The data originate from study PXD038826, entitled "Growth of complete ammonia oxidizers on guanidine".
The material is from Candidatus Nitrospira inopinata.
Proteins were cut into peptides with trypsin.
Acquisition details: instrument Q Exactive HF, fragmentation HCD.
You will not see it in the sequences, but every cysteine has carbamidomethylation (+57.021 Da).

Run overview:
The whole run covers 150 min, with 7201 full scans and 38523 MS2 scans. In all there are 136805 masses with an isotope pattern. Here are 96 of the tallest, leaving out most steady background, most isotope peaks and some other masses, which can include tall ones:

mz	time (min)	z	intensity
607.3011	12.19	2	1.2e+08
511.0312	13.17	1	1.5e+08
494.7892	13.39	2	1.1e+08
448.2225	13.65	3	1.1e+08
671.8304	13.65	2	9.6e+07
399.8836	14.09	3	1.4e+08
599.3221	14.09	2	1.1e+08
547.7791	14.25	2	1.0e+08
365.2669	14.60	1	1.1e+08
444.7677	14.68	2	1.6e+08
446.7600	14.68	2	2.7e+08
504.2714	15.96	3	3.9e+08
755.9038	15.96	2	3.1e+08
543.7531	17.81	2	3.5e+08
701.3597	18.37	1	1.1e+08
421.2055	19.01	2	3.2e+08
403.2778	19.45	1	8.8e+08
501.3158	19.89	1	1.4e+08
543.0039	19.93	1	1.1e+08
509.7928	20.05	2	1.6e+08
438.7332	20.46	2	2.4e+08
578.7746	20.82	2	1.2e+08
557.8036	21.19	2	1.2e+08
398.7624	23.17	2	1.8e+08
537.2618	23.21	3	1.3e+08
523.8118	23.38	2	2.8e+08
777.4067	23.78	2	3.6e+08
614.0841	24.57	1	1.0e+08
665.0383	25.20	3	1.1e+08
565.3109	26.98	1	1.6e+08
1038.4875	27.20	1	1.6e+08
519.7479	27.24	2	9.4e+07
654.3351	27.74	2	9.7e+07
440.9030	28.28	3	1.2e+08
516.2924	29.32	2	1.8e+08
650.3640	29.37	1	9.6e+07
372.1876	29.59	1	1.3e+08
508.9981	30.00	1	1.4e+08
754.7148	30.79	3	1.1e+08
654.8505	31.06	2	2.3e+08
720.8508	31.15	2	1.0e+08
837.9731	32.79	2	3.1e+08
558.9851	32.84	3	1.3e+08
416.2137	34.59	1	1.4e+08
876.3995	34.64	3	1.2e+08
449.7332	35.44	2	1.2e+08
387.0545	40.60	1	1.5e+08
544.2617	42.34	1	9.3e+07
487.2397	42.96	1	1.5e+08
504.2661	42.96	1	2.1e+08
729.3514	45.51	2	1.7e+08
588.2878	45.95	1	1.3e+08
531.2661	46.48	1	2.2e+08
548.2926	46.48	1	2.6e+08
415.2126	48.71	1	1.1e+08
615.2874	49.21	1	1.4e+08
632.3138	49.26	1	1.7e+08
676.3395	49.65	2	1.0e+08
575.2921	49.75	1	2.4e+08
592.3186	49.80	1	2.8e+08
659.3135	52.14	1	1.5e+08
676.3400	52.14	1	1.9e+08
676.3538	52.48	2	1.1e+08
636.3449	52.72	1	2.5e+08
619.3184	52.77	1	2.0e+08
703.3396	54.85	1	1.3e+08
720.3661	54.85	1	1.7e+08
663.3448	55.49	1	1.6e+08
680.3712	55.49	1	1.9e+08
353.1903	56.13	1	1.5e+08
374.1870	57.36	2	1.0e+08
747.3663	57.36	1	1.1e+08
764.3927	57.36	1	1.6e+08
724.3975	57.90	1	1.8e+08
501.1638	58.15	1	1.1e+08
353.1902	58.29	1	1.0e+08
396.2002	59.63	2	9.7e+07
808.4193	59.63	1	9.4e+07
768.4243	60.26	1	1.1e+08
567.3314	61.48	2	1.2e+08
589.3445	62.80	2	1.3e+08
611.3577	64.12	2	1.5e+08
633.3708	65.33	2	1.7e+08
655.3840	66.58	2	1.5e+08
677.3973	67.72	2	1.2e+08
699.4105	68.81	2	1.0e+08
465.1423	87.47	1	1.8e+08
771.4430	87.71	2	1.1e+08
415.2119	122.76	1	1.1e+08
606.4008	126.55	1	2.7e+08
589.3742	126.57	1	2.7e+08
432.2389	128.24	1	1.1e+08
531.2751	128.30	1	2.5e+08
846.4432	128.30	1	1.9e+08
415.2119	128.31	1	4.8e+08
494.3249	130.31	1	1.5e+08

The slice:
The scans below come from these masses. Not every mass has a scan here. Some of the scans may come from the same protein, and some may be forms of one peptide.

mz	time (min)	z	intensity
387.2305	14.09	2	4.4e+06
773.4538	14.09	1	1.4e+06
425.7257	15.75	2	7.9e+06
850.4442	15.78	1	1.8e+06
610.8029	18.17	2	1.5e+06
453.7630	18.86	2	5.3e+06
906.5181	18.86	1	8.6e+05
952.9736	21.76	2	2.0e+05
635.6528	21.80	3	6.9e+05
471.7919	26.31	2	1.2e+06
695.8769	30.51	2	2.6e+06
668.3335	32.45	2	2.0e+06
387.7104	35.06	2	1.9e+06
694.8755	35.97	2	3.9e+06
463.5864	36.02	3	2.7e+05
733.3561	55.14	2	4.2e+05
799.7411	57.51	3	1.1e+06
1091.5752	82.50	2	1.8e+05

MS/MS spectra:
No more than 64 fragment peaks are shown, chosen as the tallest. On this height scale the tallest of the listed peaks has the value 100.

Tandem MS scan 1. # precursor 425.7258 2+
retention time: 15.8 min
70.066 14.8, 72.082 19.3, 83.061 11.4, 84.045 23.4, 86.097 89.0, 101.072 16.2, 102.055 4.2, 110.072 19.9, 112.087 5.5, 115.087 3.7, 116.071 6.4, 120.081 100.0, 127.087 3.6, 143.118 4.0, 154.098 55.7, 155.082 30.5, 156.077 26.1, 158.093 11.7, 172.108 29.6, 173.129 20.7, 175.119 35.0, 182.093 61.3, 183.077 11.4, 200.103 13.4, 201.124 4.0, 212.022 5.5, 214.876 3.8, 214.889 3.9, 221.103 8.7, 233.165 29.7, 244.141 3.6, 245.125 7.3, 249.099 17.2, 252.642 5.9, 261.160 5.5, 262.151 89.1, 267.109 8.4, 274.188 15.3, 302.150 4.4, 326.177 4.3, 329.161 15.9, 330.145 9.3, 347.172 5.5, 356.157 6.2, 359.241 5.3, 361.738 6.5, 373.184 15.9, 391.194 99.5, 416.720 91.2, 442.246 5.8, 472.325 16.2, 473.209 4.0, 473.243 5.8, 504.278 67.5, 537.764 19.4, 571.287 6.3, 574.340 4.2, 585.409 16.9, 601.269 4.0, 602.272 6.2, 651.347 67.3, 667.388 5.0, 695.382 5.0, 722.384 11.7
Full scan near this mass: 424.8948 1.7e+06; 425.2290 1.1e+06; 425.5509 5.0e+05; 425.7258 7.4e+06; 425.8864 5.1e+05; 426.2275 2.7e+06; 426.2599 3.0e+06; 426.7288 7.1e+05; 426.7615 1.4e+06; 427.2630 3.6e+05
Ions assigned:
m/z 175.119: y1 +R
m/z 262.151: y2 +S
m/z 391.194: y3 +E
m/z 504.278: y4 +I
m/z 252.642: y4 2+
m/z 651.347: y5 +F
m/z 326.177: y5 2+
m/z 722.384: y6 +A
m/z 200.103: b2 +QA
m/z 347.172: b3 +F
m/z 158.093: y1-NH3
m/z 244.141: y2-H2O
m/z 245.125: y2-NH3
m/z 373.184: y3-H2O
m/z 182.093: b2-H2O
m/z 183.077: b2-NH3
m/z 329.161: b3-H2O
m/z 330.145: b3-NH3
m/z 442.246: b4-H2O
m/z 571.287: b5-H2O
m/z 101.072: a1
m/z 172.108: a2
m/z 416.720: precursor-H2O 2+
m/z 233.165: int. FI-CO
m/z 261.160: int. FI
m/z 84.045: imm E-H2O
m/z 86.097: imm L/I
m/z 102.055: imm E
m/z 112.087: imm R-NH3
m/z 120.081: imm F
Matches:
1. QAFIESR, 99%
From: Transcription elongation factor GreA (greA, A0A0S4KWS3, Candidatus Nitrospira)

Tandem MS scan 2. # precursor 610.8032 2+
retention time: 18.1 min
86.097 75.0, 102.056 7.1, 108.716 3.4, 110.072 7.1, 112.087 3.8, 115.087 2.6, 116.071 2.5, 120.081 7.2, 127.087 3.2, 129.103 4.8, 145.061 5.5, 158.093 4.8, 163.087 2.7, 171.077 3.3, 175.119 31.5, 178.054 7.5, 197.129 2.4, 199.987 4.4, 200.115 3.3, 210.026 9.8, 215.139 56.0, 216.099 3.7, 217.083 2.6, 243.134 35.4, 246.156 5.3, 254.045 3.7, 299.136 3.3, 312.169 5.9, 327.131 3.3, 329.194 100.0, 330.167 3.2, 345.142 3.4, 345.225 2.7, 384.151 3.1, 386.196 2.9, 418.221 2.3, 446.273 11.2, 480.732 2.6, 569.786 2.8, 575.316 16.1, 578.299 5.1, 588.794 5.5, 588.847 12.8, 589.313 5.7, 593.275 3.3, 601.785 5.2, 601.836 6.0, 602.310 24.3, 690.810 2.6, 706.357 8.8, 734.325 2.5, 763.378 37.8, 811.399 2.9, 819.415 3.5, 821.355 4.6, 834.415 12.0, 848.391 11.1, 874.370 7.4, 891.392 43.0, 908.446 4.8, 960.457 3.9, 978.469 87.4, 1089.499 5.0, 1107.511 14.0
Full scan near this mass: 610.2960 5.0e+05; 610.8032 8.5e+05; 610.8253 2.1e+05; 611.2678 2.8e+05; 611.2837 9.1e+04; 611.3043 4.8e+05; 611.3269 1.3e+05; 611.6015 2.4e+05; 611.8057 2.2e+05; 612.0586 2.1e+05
Ions assigned:
m/z 175.119: y1 +R
m/z 246.156: y2 +A
m/z 345.225: y3 +V
m/z 446.273: y4 +T
m/z 575.316: y5 +E
m/z 706.357: y6 +M
m/z 763.378: y7 +G
m/z 834.415: y8 +A
m/z 978.469: y10 +SG
m/z 1107.511: y11 +E
m/z 243.134: b2 +IE
m/z 330.167: b3 +S
m/z 158.093: y1-NH3
m/z 960.457: y10-H2O
m/z 480.732: y10-H2O 2+
m/z 1089.499: y11-H2O
m/z 215.139: a2
m/z 145.061: int. SG
m/z 216.099: int. SGA
m/z 217.083: int. ES
m/z 345.142: int. ESGA
m/z 86.097: imm L/I
m/z 102.056: imm E
m/z 112.087: imm R-NH3
Matches:
1. IESGAGMETVAR, 99%
From: Antitoxin Xre/MbcA/ParS-like toxin-binding domain-containing protein (NITINOP_0539, A0A0S4KT65, Candidatus Nitrospira)

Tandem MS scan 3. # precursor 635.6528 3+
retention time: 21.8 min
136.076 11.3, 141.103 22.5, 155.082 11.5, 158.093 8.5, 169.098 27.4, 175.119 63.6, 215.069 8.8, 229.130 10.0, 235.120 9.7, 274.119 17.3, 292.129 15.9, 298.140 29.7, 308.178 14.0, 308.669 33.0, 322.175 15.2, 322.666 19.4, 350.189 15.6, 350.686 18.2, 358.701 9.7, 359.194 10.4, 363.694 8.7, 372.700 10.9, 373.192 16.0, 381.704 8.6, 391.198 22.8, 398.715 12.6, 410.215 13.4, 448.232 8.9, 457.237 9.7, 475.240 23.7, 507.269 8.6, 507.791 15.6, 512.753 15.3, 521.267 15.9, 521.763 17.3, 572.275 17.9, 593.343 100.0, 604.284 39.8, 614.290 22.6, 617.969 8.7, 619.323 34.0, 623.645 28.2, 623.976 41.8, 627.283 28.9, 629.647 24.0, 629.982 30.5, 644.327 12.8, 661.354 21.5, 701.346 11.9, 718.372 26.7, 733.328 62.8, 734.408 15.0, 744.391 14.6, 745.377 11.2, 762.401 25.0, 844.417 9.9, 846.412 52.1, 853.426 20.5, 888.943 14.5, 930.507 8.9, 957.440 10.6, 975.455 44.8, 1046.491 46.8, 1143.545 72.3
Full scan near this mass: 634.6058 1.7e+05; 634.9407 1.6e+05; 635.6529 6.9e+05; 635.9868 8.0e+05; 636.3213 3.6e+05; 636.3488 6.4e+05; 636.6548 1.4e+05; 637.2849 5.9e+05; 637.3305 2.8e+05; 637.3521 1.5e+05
Ions assigned:
m/z 175.119: y1 +R
m/z 475.240: y3 +WN
m/z 604.284: y4 +E
m/z 733.328: y5 +E
m/z 846.412: y6 +L
m/z 975.455: y7 +E
m/z 1046.491: y8 +A
m/z 1143.545: y9 +P
m/z 572.275: y9 2+
m/z 853.426: y14 2+
m/z 888.943: y15 2+ +A
m/z 661.354: b6
m/z 762.401: b7 +T
m/z 381.704: b7 2+
m/z 158.093: y1-NH3
m/z 957.440: y7-H2O
m/z 614.290: y10-NH3 2+
m/z 844.417: y14-H2O 2+
m/z 410.215: b4-NH3
m/z 507.269: b5-NH3
m/z 644.327: b6-NH3
m/z 322.175: b6-H2O 2+
m/z 322.666: b6-NH3 2+
m/z 744.391: b7-H2O
m/z 745.377: b7-NH3
m/z 372.700: b7-H2O 2+
m/z 373.192: b7-NH3 2+
m/z 457.237: b9-NH3 2+
m/z 521.267: b10-H2O 2+
m/z 521.763: b10-NH3 2+
m/z 734.408: a7
m/z 629.647: precursor-H2O 3+
m/z 141.103: int. PA-CO
m/z 169.098: int. PA
m/z 235.120: int. PH
m/z 298.140: int. PAE
m/z 629.982: precursor-H2O 3+ isotope
Matches:
1. QAARPHTPAELEEWNR, 99%
From: DUF5069 domain-containing protein (NITINOP_3027, A0A0S4KW08, Candidatus Nitrospira)

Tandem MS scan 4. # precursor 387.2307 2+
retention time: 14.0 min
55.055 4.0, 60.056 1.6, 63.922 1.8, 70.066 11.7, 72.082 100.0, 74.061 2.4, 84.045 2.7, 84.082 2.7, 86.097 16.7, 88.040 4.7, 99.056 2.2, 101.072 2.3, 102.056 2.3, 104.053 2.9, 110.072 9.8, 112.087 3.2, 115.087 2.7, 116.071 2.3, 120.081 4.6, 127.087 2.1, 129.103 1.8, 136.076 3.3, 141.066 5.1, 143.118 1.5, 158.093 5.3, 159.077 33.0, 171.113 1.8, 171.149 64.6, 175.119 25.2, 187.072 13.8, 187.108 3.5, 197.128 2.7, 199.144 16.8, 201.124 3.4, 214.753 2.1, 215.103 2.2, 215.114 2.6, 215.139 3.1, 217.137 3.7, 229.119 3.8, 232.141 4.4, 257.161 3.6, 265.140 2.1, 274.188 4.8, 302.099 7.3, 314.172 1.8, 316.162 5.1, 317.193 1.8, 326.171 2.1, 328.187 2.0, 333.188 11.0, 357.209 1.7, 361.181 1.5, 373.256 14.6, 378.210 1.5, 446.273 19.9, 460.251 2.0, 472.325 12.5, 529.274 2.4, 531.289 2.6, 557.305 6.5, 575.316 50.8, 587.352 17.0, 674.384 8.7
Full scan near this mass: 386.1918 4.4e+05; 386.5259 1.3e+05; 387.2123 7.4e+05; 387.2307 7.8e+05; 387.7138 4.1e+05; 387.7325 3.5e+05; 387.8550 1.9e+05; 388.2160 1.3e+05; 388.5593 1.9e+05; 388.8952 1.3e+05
Ions assigned:
m/z 175.119: y1 +R
m/z 232.141: y2 +G
m/z 333.188: y3 +T
m/z 446.273: y4 +I
m/z 575.316: y5 +E
m/z 674.384: y6 +V
m/z 199.144: b2 +VV
m/z 328.187: b3 +E
m/z 158.093: y1-NH3
m/z 215.114: y2-NH3
m/z 316.162: y3-NH3
m/z 557.305: y5-H2O
m/z 171.149: a2
m/z 141.066: int. TG-H2O
m/z 159.077: int. TG
m/z 197.128: int. IT-H2O
m/z 201.124: int. VE-CO
m/z 215.139: int. IT
m/z 229.119: int. VE
m/z 72.082: imm V
m/z 74.061: imm T
m/z 84.045: imm E-H2O
m/z 86.097: imm L/I
m/z 102.056: imm E
m/z 112.087: imm R-NH3
Matches:
1. VVEITGR, 99%
From: Transcription elongation factor GreA (greA, A0A0S4KWS3, Candidatus Nitrospira)

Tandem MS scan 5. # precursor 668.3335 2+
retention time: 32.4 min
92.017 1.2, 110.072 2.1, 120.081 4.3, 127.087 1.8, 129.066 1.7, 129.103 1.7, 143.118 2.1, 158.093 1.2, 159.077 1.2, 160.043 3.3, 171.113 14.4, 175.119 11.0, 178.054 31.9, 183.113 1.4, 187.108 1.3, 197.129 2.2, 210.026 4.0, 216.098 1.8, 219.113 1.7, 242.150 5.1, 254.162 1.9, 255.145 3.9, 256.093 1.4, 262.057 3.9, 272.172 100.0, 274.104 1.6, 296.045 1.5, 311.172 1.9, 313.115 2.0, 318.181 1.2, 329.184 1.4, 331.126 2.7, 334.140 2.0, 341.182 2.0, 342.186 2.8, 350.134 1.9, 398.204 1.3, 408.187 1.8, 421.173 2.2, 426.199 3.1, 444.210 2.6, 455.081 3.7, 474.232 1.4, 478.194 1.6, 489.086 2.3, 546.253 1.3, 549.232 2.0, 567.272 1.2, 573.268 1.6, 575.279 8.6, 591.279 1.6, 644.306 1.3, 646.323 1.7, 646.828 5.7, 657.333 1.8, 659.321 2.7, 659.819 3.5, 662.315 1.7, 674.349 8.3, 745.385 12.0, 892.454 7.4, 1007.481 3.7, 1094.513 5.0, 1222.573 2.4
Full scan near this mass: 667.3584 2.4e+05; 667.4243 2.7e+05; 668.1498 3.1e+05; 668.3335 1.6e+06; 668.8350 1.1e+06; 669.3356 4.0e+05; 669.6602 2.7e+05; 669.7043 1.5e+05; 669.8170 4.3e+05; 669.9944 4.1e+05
Ions assigned:
m/z 175.119: y1 +R
m/z 272.172: y2 +P
m/z 474.232: y4 +SD
m/z 575.279: y5 +T
m/z 674.349: y6 +V
m/z 745.385: y7 +A
m/z 892.454: y8 +F
m/z 1007.481: y9 +D
m/z 1094.513: y10 +S
m/z 1222.573: y12 +GA
m/z 171.113: b2 +LG
m/z 242.150: b3 +A
m/z 329.184: b4 +S
m/z 444.210: b5 +D
m/z 591.279: b6 +F
m/z 662.315: b7 +A
m/z 158.093: y1-NH3
m/z 254.162: y2-H2O
m/z 255.145: y2-NH3
m/z 311.172: b4-H2O
m/z 426.199: b5-H2O
m/z 573.268: b6-H2O
m/z 644.306: b7-H2O
m/z 143.118: a2
m/z 659.321: precursor-H2O 2+
m/z 659.819: precursor-NH3 2+
m/z 129.066: int. GA
m/z 159.077: int. AS
m/z 216.098: int. GAS
m/z 219.113: int. FA
m/z 256.093: int. ASD-H2O
m/z 274.104: int. ASD
m/z 318.181: int. FAV
m/z 331.126: int. GASD
m/z 334.140: int. DFA
m/z 350.134: int. SDF
m/z 421.173: int. ASDF
m/z 120.081: imm F
Matches:
1. LGASDFAVTSDPR, 99%
From: Alcohol dehydrogenase, NADP-dependent (adhC, A0A0S4KQ73, Candidatus Nitrospira)

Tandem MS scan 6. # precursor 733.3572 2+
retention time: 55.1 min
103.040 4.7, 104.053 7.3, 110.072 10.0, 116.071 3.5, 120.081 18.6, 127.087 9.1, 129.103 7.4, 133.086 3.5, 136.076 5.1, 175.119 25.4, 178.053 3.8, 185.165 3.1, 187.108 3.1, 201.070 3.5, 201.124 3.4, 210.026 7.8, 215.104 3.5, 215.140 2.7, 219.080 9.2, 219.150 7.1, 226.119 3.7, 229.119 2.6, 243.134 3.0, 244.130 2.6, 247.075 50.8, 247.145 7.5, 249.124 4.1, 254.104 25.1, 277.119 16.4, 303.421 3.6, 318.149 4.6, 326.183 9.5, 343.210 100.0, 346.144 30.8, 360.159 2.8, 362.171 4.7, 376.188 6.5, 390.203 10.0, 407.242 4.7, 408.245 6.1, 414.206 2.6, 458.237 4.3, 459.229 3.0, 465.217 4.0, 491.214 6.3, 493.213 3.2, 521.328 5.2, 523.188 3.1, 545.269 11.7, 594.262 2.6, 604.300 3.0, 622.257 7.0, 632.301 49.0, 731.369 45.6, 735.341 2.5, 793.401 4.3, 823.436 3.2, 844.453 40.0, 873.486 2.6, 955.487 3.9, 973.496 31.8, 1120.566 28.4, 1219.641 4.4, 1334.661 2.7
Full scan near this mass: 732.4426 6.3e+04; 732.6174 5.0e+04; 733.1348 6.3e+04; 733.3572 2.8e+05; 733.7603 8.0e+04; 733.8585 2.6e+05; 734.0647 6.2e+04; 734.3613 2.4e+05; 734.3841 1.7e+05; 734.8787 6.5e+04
Ions assigned:
m/z 175.119: y1 +R
m/z 343.210: y3 +PA
m/z 458.237: y4 +D
m/z 545.269: y5 +S
m/z 632.301: y6 +S
m/z 731.369: y7 +V
m/z 844.453: y8 +L
m/z 973.496: y9 +E
m/z 1120.566: y10 +F
m/z 1219.641: y11 +V
m/z 1334.661: y12 +D
m/z 247.075: b2 +MD
m/z 346.144: b3 +V
m/z 493.213: b4 +F
m/z 622.257: b5 +E
m/z 735.341: b6 +L
m/z 326.183: y3-NH3
m/z 955.487: y9-H2O
m/z 219.080: a2
m/z 318.149: a3
m/z 465.217: a4
m/z 594.262: a5
m/z 187.108: int. VS
m/z 215.104: int. DV
m/z 215.140: int. EL-CO
m/z 219.150: int. VF-CO
m/z 243.134: int. EL
m/z 247.145: int. VF
m/z 249.124: int. FE-CO
m/z 277.119: int. FE
m/z 362.171: int. DVF
m/z 376.188: int. VFE
m/z 390.203: int. FEL
m/z 491.214: int. DVFE
m/z 104.053: imm M
m/z 120.081: imm F
Matches:
1. MDVFELVSSDPAR, 99%
From: Antitoxin Xre/MbcA/ParS-like toxin-binding domain-containing protein (NITINOP_0539, A0A0S4KT65, Candidatus Nitrospira)

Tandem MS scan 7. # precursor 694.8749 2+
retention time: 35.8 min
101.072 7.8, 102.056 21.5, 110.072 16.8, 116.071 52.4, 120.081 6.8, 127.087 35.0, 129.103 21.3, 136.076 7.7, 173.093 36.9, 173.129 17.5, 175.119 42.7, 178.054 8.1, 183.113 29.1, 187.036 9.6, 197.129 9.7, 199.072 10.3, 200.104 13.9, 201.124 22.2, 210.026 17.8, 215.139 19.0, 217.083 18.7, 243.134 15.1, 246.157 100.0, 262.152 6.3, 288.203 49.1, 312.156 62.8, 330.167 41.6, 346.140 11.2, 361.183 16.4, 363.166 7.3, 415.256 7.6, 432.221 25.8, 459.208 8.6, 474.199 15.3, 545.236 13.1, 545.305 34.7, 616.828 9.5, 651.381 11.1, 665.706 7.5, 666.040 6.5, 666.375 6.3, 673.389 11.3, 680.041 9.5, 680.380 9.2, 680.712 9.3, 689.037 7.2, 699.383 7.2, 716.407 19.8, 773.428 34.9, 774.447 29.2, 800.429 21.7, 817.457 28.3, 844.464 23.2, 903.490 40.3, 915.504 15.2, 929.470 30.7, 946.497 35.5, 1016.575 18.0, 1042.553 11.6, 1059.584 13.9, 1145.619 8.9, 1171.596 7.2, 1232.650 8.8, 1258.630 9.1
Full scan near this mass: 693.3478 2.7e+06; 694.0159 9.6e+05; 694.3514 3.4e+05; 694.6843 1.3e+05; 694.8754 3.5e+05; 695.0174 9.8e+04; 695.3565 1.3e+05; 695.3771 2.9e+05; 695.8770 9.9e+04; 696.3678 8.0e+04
Ions assigned:
m/z 175.119: y1 +R
m/z 246.157: y2 +A
m/z 361.183: y3 +D
m/z 432.221: y4 +A
m/z 545.305: y5 +L
m/z 716.407: y6 +K(carb)
m/z 817.457: y7 +T
m/z 946.497: y8 +E
m/z 1059.584: y9 +I
m/z 201.124: b2 +IS
m/z 330.167: b3 +E
m/z 699.383: y6-NH3
m/z 800.429: y7-NH3
m/z 929.470: y8-NH3
m/z 1042.553: y9-NH3
m/z 1171.596: y10-NH3
m/z 1258.630: y11-NH3
m/z 183.113: b2-H2O
m/z 312.156: b3-H2O
m/z 173.129: a2
m/z 199.072: int. SE-H2O
m/z 215.139: int. EI-CO
m/z 217.083: int. SE
m/z 243.134: int. EI
m/z 459.208: int. SEIE
m/z 102.056: imm E
Matches:
1. ISEIETK(carb)LADAR, 90%
From: Transcription elongation factor GreA (greA, A0A0S4KWS3, Candidatus Nitrospira)

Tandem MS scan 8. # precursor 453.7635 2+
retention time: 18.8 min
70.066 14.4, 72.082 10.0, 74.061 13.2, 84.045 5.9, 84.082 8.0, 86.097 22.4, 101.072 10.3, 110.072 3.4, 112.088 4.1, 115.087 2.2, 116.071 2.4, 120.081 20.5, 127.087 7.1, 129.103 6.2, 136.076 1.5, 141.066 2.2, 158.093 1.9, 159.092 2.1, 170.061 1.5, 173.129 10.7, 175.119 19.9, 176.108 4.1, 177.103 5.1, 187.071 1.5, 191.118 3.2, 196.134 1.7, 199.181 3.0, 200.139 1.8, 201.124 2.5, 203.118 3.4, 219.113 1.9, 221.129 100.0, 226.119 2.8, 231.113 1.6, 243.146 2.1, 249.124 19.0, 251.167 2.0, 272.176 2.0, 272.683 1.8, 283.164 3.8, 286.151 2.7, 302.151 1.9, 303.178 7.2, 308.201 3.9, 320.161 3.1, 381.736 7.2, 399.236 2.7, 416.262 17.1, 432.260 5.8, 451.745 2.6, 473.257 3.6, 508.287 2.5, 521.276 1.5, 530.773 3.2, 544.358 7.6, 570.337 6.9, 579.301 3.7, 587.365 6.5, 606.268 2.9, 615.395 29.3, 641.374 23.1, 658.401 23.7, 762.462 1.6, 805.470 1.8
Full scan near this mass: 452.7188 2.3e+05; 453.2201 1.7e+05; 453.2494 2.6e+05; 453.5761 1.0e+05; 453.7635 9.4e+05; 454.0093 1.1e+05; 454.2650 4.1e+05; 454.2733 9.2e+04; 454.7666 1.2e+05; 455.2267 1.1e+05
Ions assigned:
m/z 175.119: y1 +R
m/z 303.178: y2 +Q
m/z 416.262: y3 +L
m/z 587.365: y4 +K(carb)
m/z 658.401: y5 +A
m/z 805.470: y6 +F
m/z 249.124: b2 +TF
m/z 320.161: b3 +A
m/z 158.093: y1-NH3
m/z 286.151: y2-NH3
m/z 399.236: y3-NH3
m/z 570.337: y4-NH3
m/z 641.374: y5-NH3
m/z 231.113: b2-H2O
m/z 302.151: b3-H2O
m/z 74.061: a1
m/z 221.129: a2
m/z 191.118: int. FA-CO
m/z 219.113: int. FA
m/z 243.146: int. AK(carb)
m/z 84.045: imm Q-NH3
m/z 86.097: imm L/I
m/z 101.072: imm Q
m/z 112.088: imm R-NH3
m/z 120.081: imm F
Matches:
1. TFAK(carb)LQR, 90%
From: Alcohol dehydrogenase, NADP-dependent (adhC, A0A0S4KQ73, Candidatus Nitrospira)

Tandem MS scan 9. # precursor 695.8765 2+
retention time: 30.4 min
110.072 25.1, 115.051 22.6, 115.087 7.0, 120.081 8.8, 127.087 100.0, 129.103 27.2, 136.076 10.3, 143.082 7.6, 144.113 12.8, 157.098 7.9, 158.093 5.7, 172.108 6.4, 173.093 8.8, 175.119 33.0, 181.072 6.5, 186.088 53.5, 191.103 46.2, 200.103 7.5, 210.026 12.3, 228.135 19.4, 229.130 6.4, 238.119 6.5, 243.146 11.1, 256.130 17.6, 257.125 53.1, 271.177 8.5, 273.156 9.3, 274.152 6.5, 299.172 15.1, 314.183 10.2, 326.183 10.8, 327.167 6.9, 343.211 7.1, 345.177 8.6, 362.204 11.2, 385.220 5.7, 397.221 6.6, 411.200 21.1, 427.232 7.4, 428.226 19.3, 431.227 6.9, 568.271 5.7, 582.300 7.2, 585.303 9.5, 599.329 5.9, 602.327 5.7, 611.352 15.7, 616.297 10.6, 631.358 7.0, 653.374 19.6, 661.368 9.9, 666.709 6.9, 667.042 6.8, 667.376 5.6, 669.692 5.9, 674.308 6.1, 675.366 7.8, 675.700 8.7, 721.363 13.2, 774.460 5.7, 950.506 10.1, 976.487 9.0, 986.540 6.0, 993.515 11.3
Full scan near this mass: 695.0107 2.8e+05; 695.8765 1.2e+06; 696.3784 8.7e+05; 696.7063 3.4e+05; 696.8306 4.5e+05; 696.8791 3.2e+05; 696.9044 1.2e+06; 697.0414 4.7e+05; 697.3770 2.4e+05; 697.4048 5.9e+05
Ions assigned:
m/z 175.119: y1 +R
m/z 721.363: y6
m/z 993.515: y8 +TK(carb)
m/z 157.098: b2 +VG
m/z 228.135: b3 +A
m/z 299.172: b4 +A
m/z 158.093: y1-NH3
m/z 428.226: y4-H2O
m/z 976.487: y8-NH3
m/z 129.103: a2
m/z 271.177: a4
m/z 200.103: int. GAA
m/z 120.081: imm F
Matches:
1. VGAAVTK(carb)FQVGDR, 30%
From: Alcohol dehydrogenase, NADP-dependent (adhC, A0A0S4KQ73, Candidatus Nitrospira), if the peptide is right

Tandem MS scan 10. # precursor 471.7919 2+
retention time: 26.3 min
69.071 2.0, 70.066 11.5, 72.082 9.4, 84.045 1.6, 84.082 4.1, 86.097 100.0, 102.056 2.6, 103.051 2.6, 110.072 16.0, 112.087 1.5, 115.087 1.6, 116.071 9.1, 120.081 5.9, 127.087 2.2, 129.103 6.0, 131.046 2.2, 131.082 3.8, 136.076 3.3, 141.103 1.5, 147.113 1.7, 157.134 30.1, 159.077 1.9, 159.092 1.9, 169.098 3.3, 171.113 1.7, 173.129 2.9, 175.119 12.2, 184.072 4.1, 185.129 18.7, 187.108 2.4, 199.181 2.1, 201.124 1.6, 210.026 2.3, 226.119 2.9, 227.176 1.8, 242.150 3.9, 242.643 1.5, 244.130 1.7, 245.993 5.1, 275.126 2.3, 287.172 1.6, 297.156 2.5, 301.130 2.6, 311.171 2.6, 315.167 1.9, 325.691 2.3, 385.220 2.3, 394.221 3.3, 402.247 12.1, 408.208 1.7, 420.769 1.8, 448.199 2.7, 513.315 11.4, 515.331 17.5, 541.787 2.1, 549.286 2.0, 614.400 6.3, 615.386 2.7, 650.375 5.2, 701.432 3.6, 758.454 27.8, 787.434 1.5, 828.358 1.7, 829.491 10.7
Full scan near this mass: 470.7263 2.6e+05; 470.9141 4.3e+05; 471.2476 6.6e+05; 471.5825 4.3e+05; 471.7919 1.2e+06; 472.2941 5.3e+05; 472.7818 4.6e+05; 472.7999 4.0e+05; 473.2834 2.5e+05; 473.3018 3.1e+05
Ions assigned:
m/z 175.119: y1 +R
m/z 402.247: y4 +GGI
m/z 515.331: y5 +I
m/z 614.400: y6 +V
m/z 701.432: y7 +S
m/z 758.454: y8 +G
m/z 829.491: y9 +A
m/z 185.129: b2 +LA
m/z 242.150: b3 +G
m/z 385.220: y4-NH3
m/z 311.171: b4-H2O
m/z 157.134: a2
m/z 169.098: int. SV-H2O
m/z 171.113: int. IG
m/z 187.108: int. SV
m/z 226.119: int. GSV-H2O
m/z 244.130: int. GSV
m/z 315.167: int. AGSV
m/z 72.082: imm V
m/z 86.097: imm L/I
m/z 112.087: imm R-NH3
Matches:
1. LAGSVIGGIR, 99%
From: Alcohol dehydrogenase, NADP-dependent (adhC, A0A0S4KQ73, Candidatus Nitrospira)

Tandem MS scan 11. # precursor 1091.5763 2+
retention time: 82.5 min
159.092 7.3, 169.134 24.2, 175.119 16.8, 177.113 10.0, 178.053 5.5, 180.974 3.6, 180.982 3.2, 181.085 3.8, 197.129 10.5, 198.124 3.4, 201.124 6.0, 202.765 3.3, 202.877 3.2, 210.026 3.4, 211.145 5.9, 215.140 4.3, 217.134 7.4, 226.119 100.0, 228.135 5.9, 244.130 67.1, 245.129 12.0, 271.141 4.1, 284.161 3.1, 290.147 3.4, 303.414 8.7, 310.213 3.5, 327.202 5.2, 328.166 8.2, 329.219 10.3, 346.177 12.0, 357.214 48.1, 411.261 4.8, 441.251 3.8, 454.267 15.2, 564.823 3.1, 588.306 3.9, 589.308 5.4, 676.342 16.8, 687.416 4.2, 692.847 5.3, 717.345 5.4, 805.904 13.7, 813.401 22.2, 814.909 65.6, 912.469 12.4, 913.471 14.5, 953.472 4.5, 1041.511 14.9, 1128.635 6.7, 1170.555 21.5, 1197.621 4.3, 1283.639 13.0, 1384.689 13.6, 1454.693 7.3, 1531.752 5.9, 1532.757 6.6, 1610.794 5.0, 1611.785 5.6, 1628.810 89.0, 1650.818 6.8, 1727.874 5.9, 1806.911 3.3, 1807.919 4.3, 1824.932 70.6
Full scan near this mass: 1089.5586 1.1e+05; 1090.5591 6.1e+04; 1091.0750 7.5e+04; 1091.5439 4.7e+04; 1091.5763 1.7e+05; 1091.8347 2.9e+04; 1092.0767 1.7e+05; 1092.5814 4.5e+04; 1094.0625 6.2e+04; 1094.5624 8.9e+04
Ions assigned: none made
Matches: unidentified

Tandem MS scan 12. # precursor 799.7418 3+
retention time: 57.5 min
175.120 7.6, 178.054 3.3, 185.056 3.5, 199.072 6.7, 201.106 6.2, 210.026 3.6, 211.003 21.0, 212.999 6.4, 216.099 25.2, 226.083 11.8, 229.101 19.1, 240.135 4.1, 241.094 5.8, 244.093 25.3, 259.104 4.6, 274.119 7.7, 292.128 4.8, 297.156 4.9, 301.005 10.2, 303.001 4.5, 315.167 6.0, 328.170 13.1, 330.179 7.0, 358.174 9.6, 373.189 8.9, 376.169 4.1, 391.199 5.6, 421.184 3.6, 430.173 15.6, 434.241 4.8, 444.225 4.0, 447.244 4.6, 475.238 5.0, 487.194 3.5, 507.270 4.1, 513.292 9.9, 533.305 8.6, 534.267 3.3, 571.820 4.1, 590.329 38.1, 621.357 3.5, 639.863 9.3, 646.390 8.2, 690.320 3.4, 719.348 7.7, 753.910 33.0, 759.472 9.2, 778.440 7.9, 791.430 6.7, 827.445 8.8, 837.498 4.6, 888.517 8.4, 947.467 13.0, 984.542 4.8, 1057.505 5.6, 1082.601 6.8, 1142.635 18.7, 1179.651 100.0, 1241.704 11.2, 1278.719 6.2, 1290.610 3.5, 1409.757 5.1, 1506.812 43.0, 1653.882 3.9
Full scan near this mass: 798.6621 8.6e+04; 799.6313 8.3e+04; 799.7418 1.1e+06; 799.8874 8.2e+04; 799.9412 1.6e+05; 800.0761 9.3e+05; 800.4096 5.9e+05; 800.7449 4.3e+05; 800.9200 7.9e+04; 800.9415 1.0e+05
Ions assigned:
m/z 175.120: y1 +R
m/z 533.305: y5
m/z 646.390: y6 +I
m/z 759.472: y7 +I
m/z 888.517: y8 +E
m/z 513.292: y9 2+ +H
m/z 1082.601: y10 +G
m/z 1179.651: y11 +P
m/z 590.329: y11 2+
m/z 1278.719: y12 +V
m/z 639.863: y12 2+
m/z 1409.757: y13 +M
m/z 1506.812: y14 +P
m/z 753.910: y14 2+
m/z 1653.882: y15 +F
m/z 827.445: y15 2+
m/z 244.093: b2 +NE
m/z 430.173: b3 +W
m/z 487.194: b4 +G
m/z 226.083: b2-H2O
m/z 216.099: a2
m/z 201.106: int. PM-CO
m/z 229.101: int. PM
m/z 315.167: int. GGSL
m/z 328.170: int. PMV
m/z 376.169: int. FPM
m/z 421.184: int. PGHE
m/z 475.238: int. FPMV
m/z 534.267: int. PGHEI
Matches:
1. NEWGGSLFPMVPGHEIIGTVTR, 99%
From: Alcohol dehydrogenase, NADP-dependent (adhC, A0A0S4KQ73, Candidatus Nitrospira)

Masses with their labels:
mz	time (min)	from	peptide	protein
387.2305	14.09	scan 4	VVEITGR	greA
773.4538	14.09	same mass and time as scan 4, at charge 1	VVEITGR	greA
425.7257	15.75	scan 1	QAFIESR	greA
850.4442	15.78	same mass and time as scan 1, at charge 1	QAFIESR	greA
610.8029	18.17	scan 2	IESGAGMETVAR	Antitoxin Xre/MbcA/ParS-like toxin-binding domain-containing protein (A0A0S4KT65)
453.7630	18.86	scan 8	TFAK(carb)LQR	adhC
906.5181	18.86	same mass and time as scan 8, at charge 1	TFAK(carb)LQR	adhC
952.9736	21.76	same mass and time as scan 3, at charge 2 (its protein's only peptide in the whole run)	QAARPHTPAELEEWNR	DUF5069 domain-containing protein (A0A0S4KW08) (rests on one peptide)
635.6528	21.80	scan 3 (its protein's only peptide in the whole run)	QAARPHTPAELEEWNR	DUF5069 domain-containing protein (A0A0S4KW08) (rests on one peptide)
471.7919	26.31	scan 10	LAGSVIGGIR	adhC
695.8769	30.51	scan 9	VGAAVTK(carb)FQVGDR (only a guess)	adhC, if the peptide is right
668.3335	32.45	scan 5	LGASDFAVTSDPR	adhC
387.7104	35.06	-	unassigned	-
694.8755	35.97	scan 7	ISEIETK(carb)LADAR	greA
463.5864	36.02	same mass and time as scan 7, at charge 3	ISEIETK(carb)LADAR	greA
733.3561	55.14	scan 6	MDVFELVSSDPAR	Antitoxin Xre/MbcA/ParS-like toxin-binding domain-containing protein (A0A0S4KT65)
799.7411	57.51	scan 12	NEWGGSLFPMVPGHEIIGTVTR	adhC
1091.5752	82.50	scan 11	unassigned	-

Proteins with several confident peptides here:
- Scans 1, 4 and 7: 3 peptides of Transcription elongation factor GreA (greA, A0A0S4KWS3, Candidatus Nitrospira). These scans cover residues 54-79 of its 158 residues.
- Scans 2 and 6: 2 peptides of Antitoxin Xre/MbcA/ParS-like toxin-binding domain-containing protein (NITINOP_0539, A0A0S4KT65, Candidatus Nitrospira). These scans cover residues 114-126 and 304-315 of its 462 residues.
- Scans 5, 8, 10 and 12: 4 peptides of Alcohol dehydrogenase, NADP-dependent (adhC, A0A0S4KQ73, Candidatus Nitrospira). These scans cover residues 50-71, 217-236 and 288-297 of its 347 residues. Scan 9 may belong here too.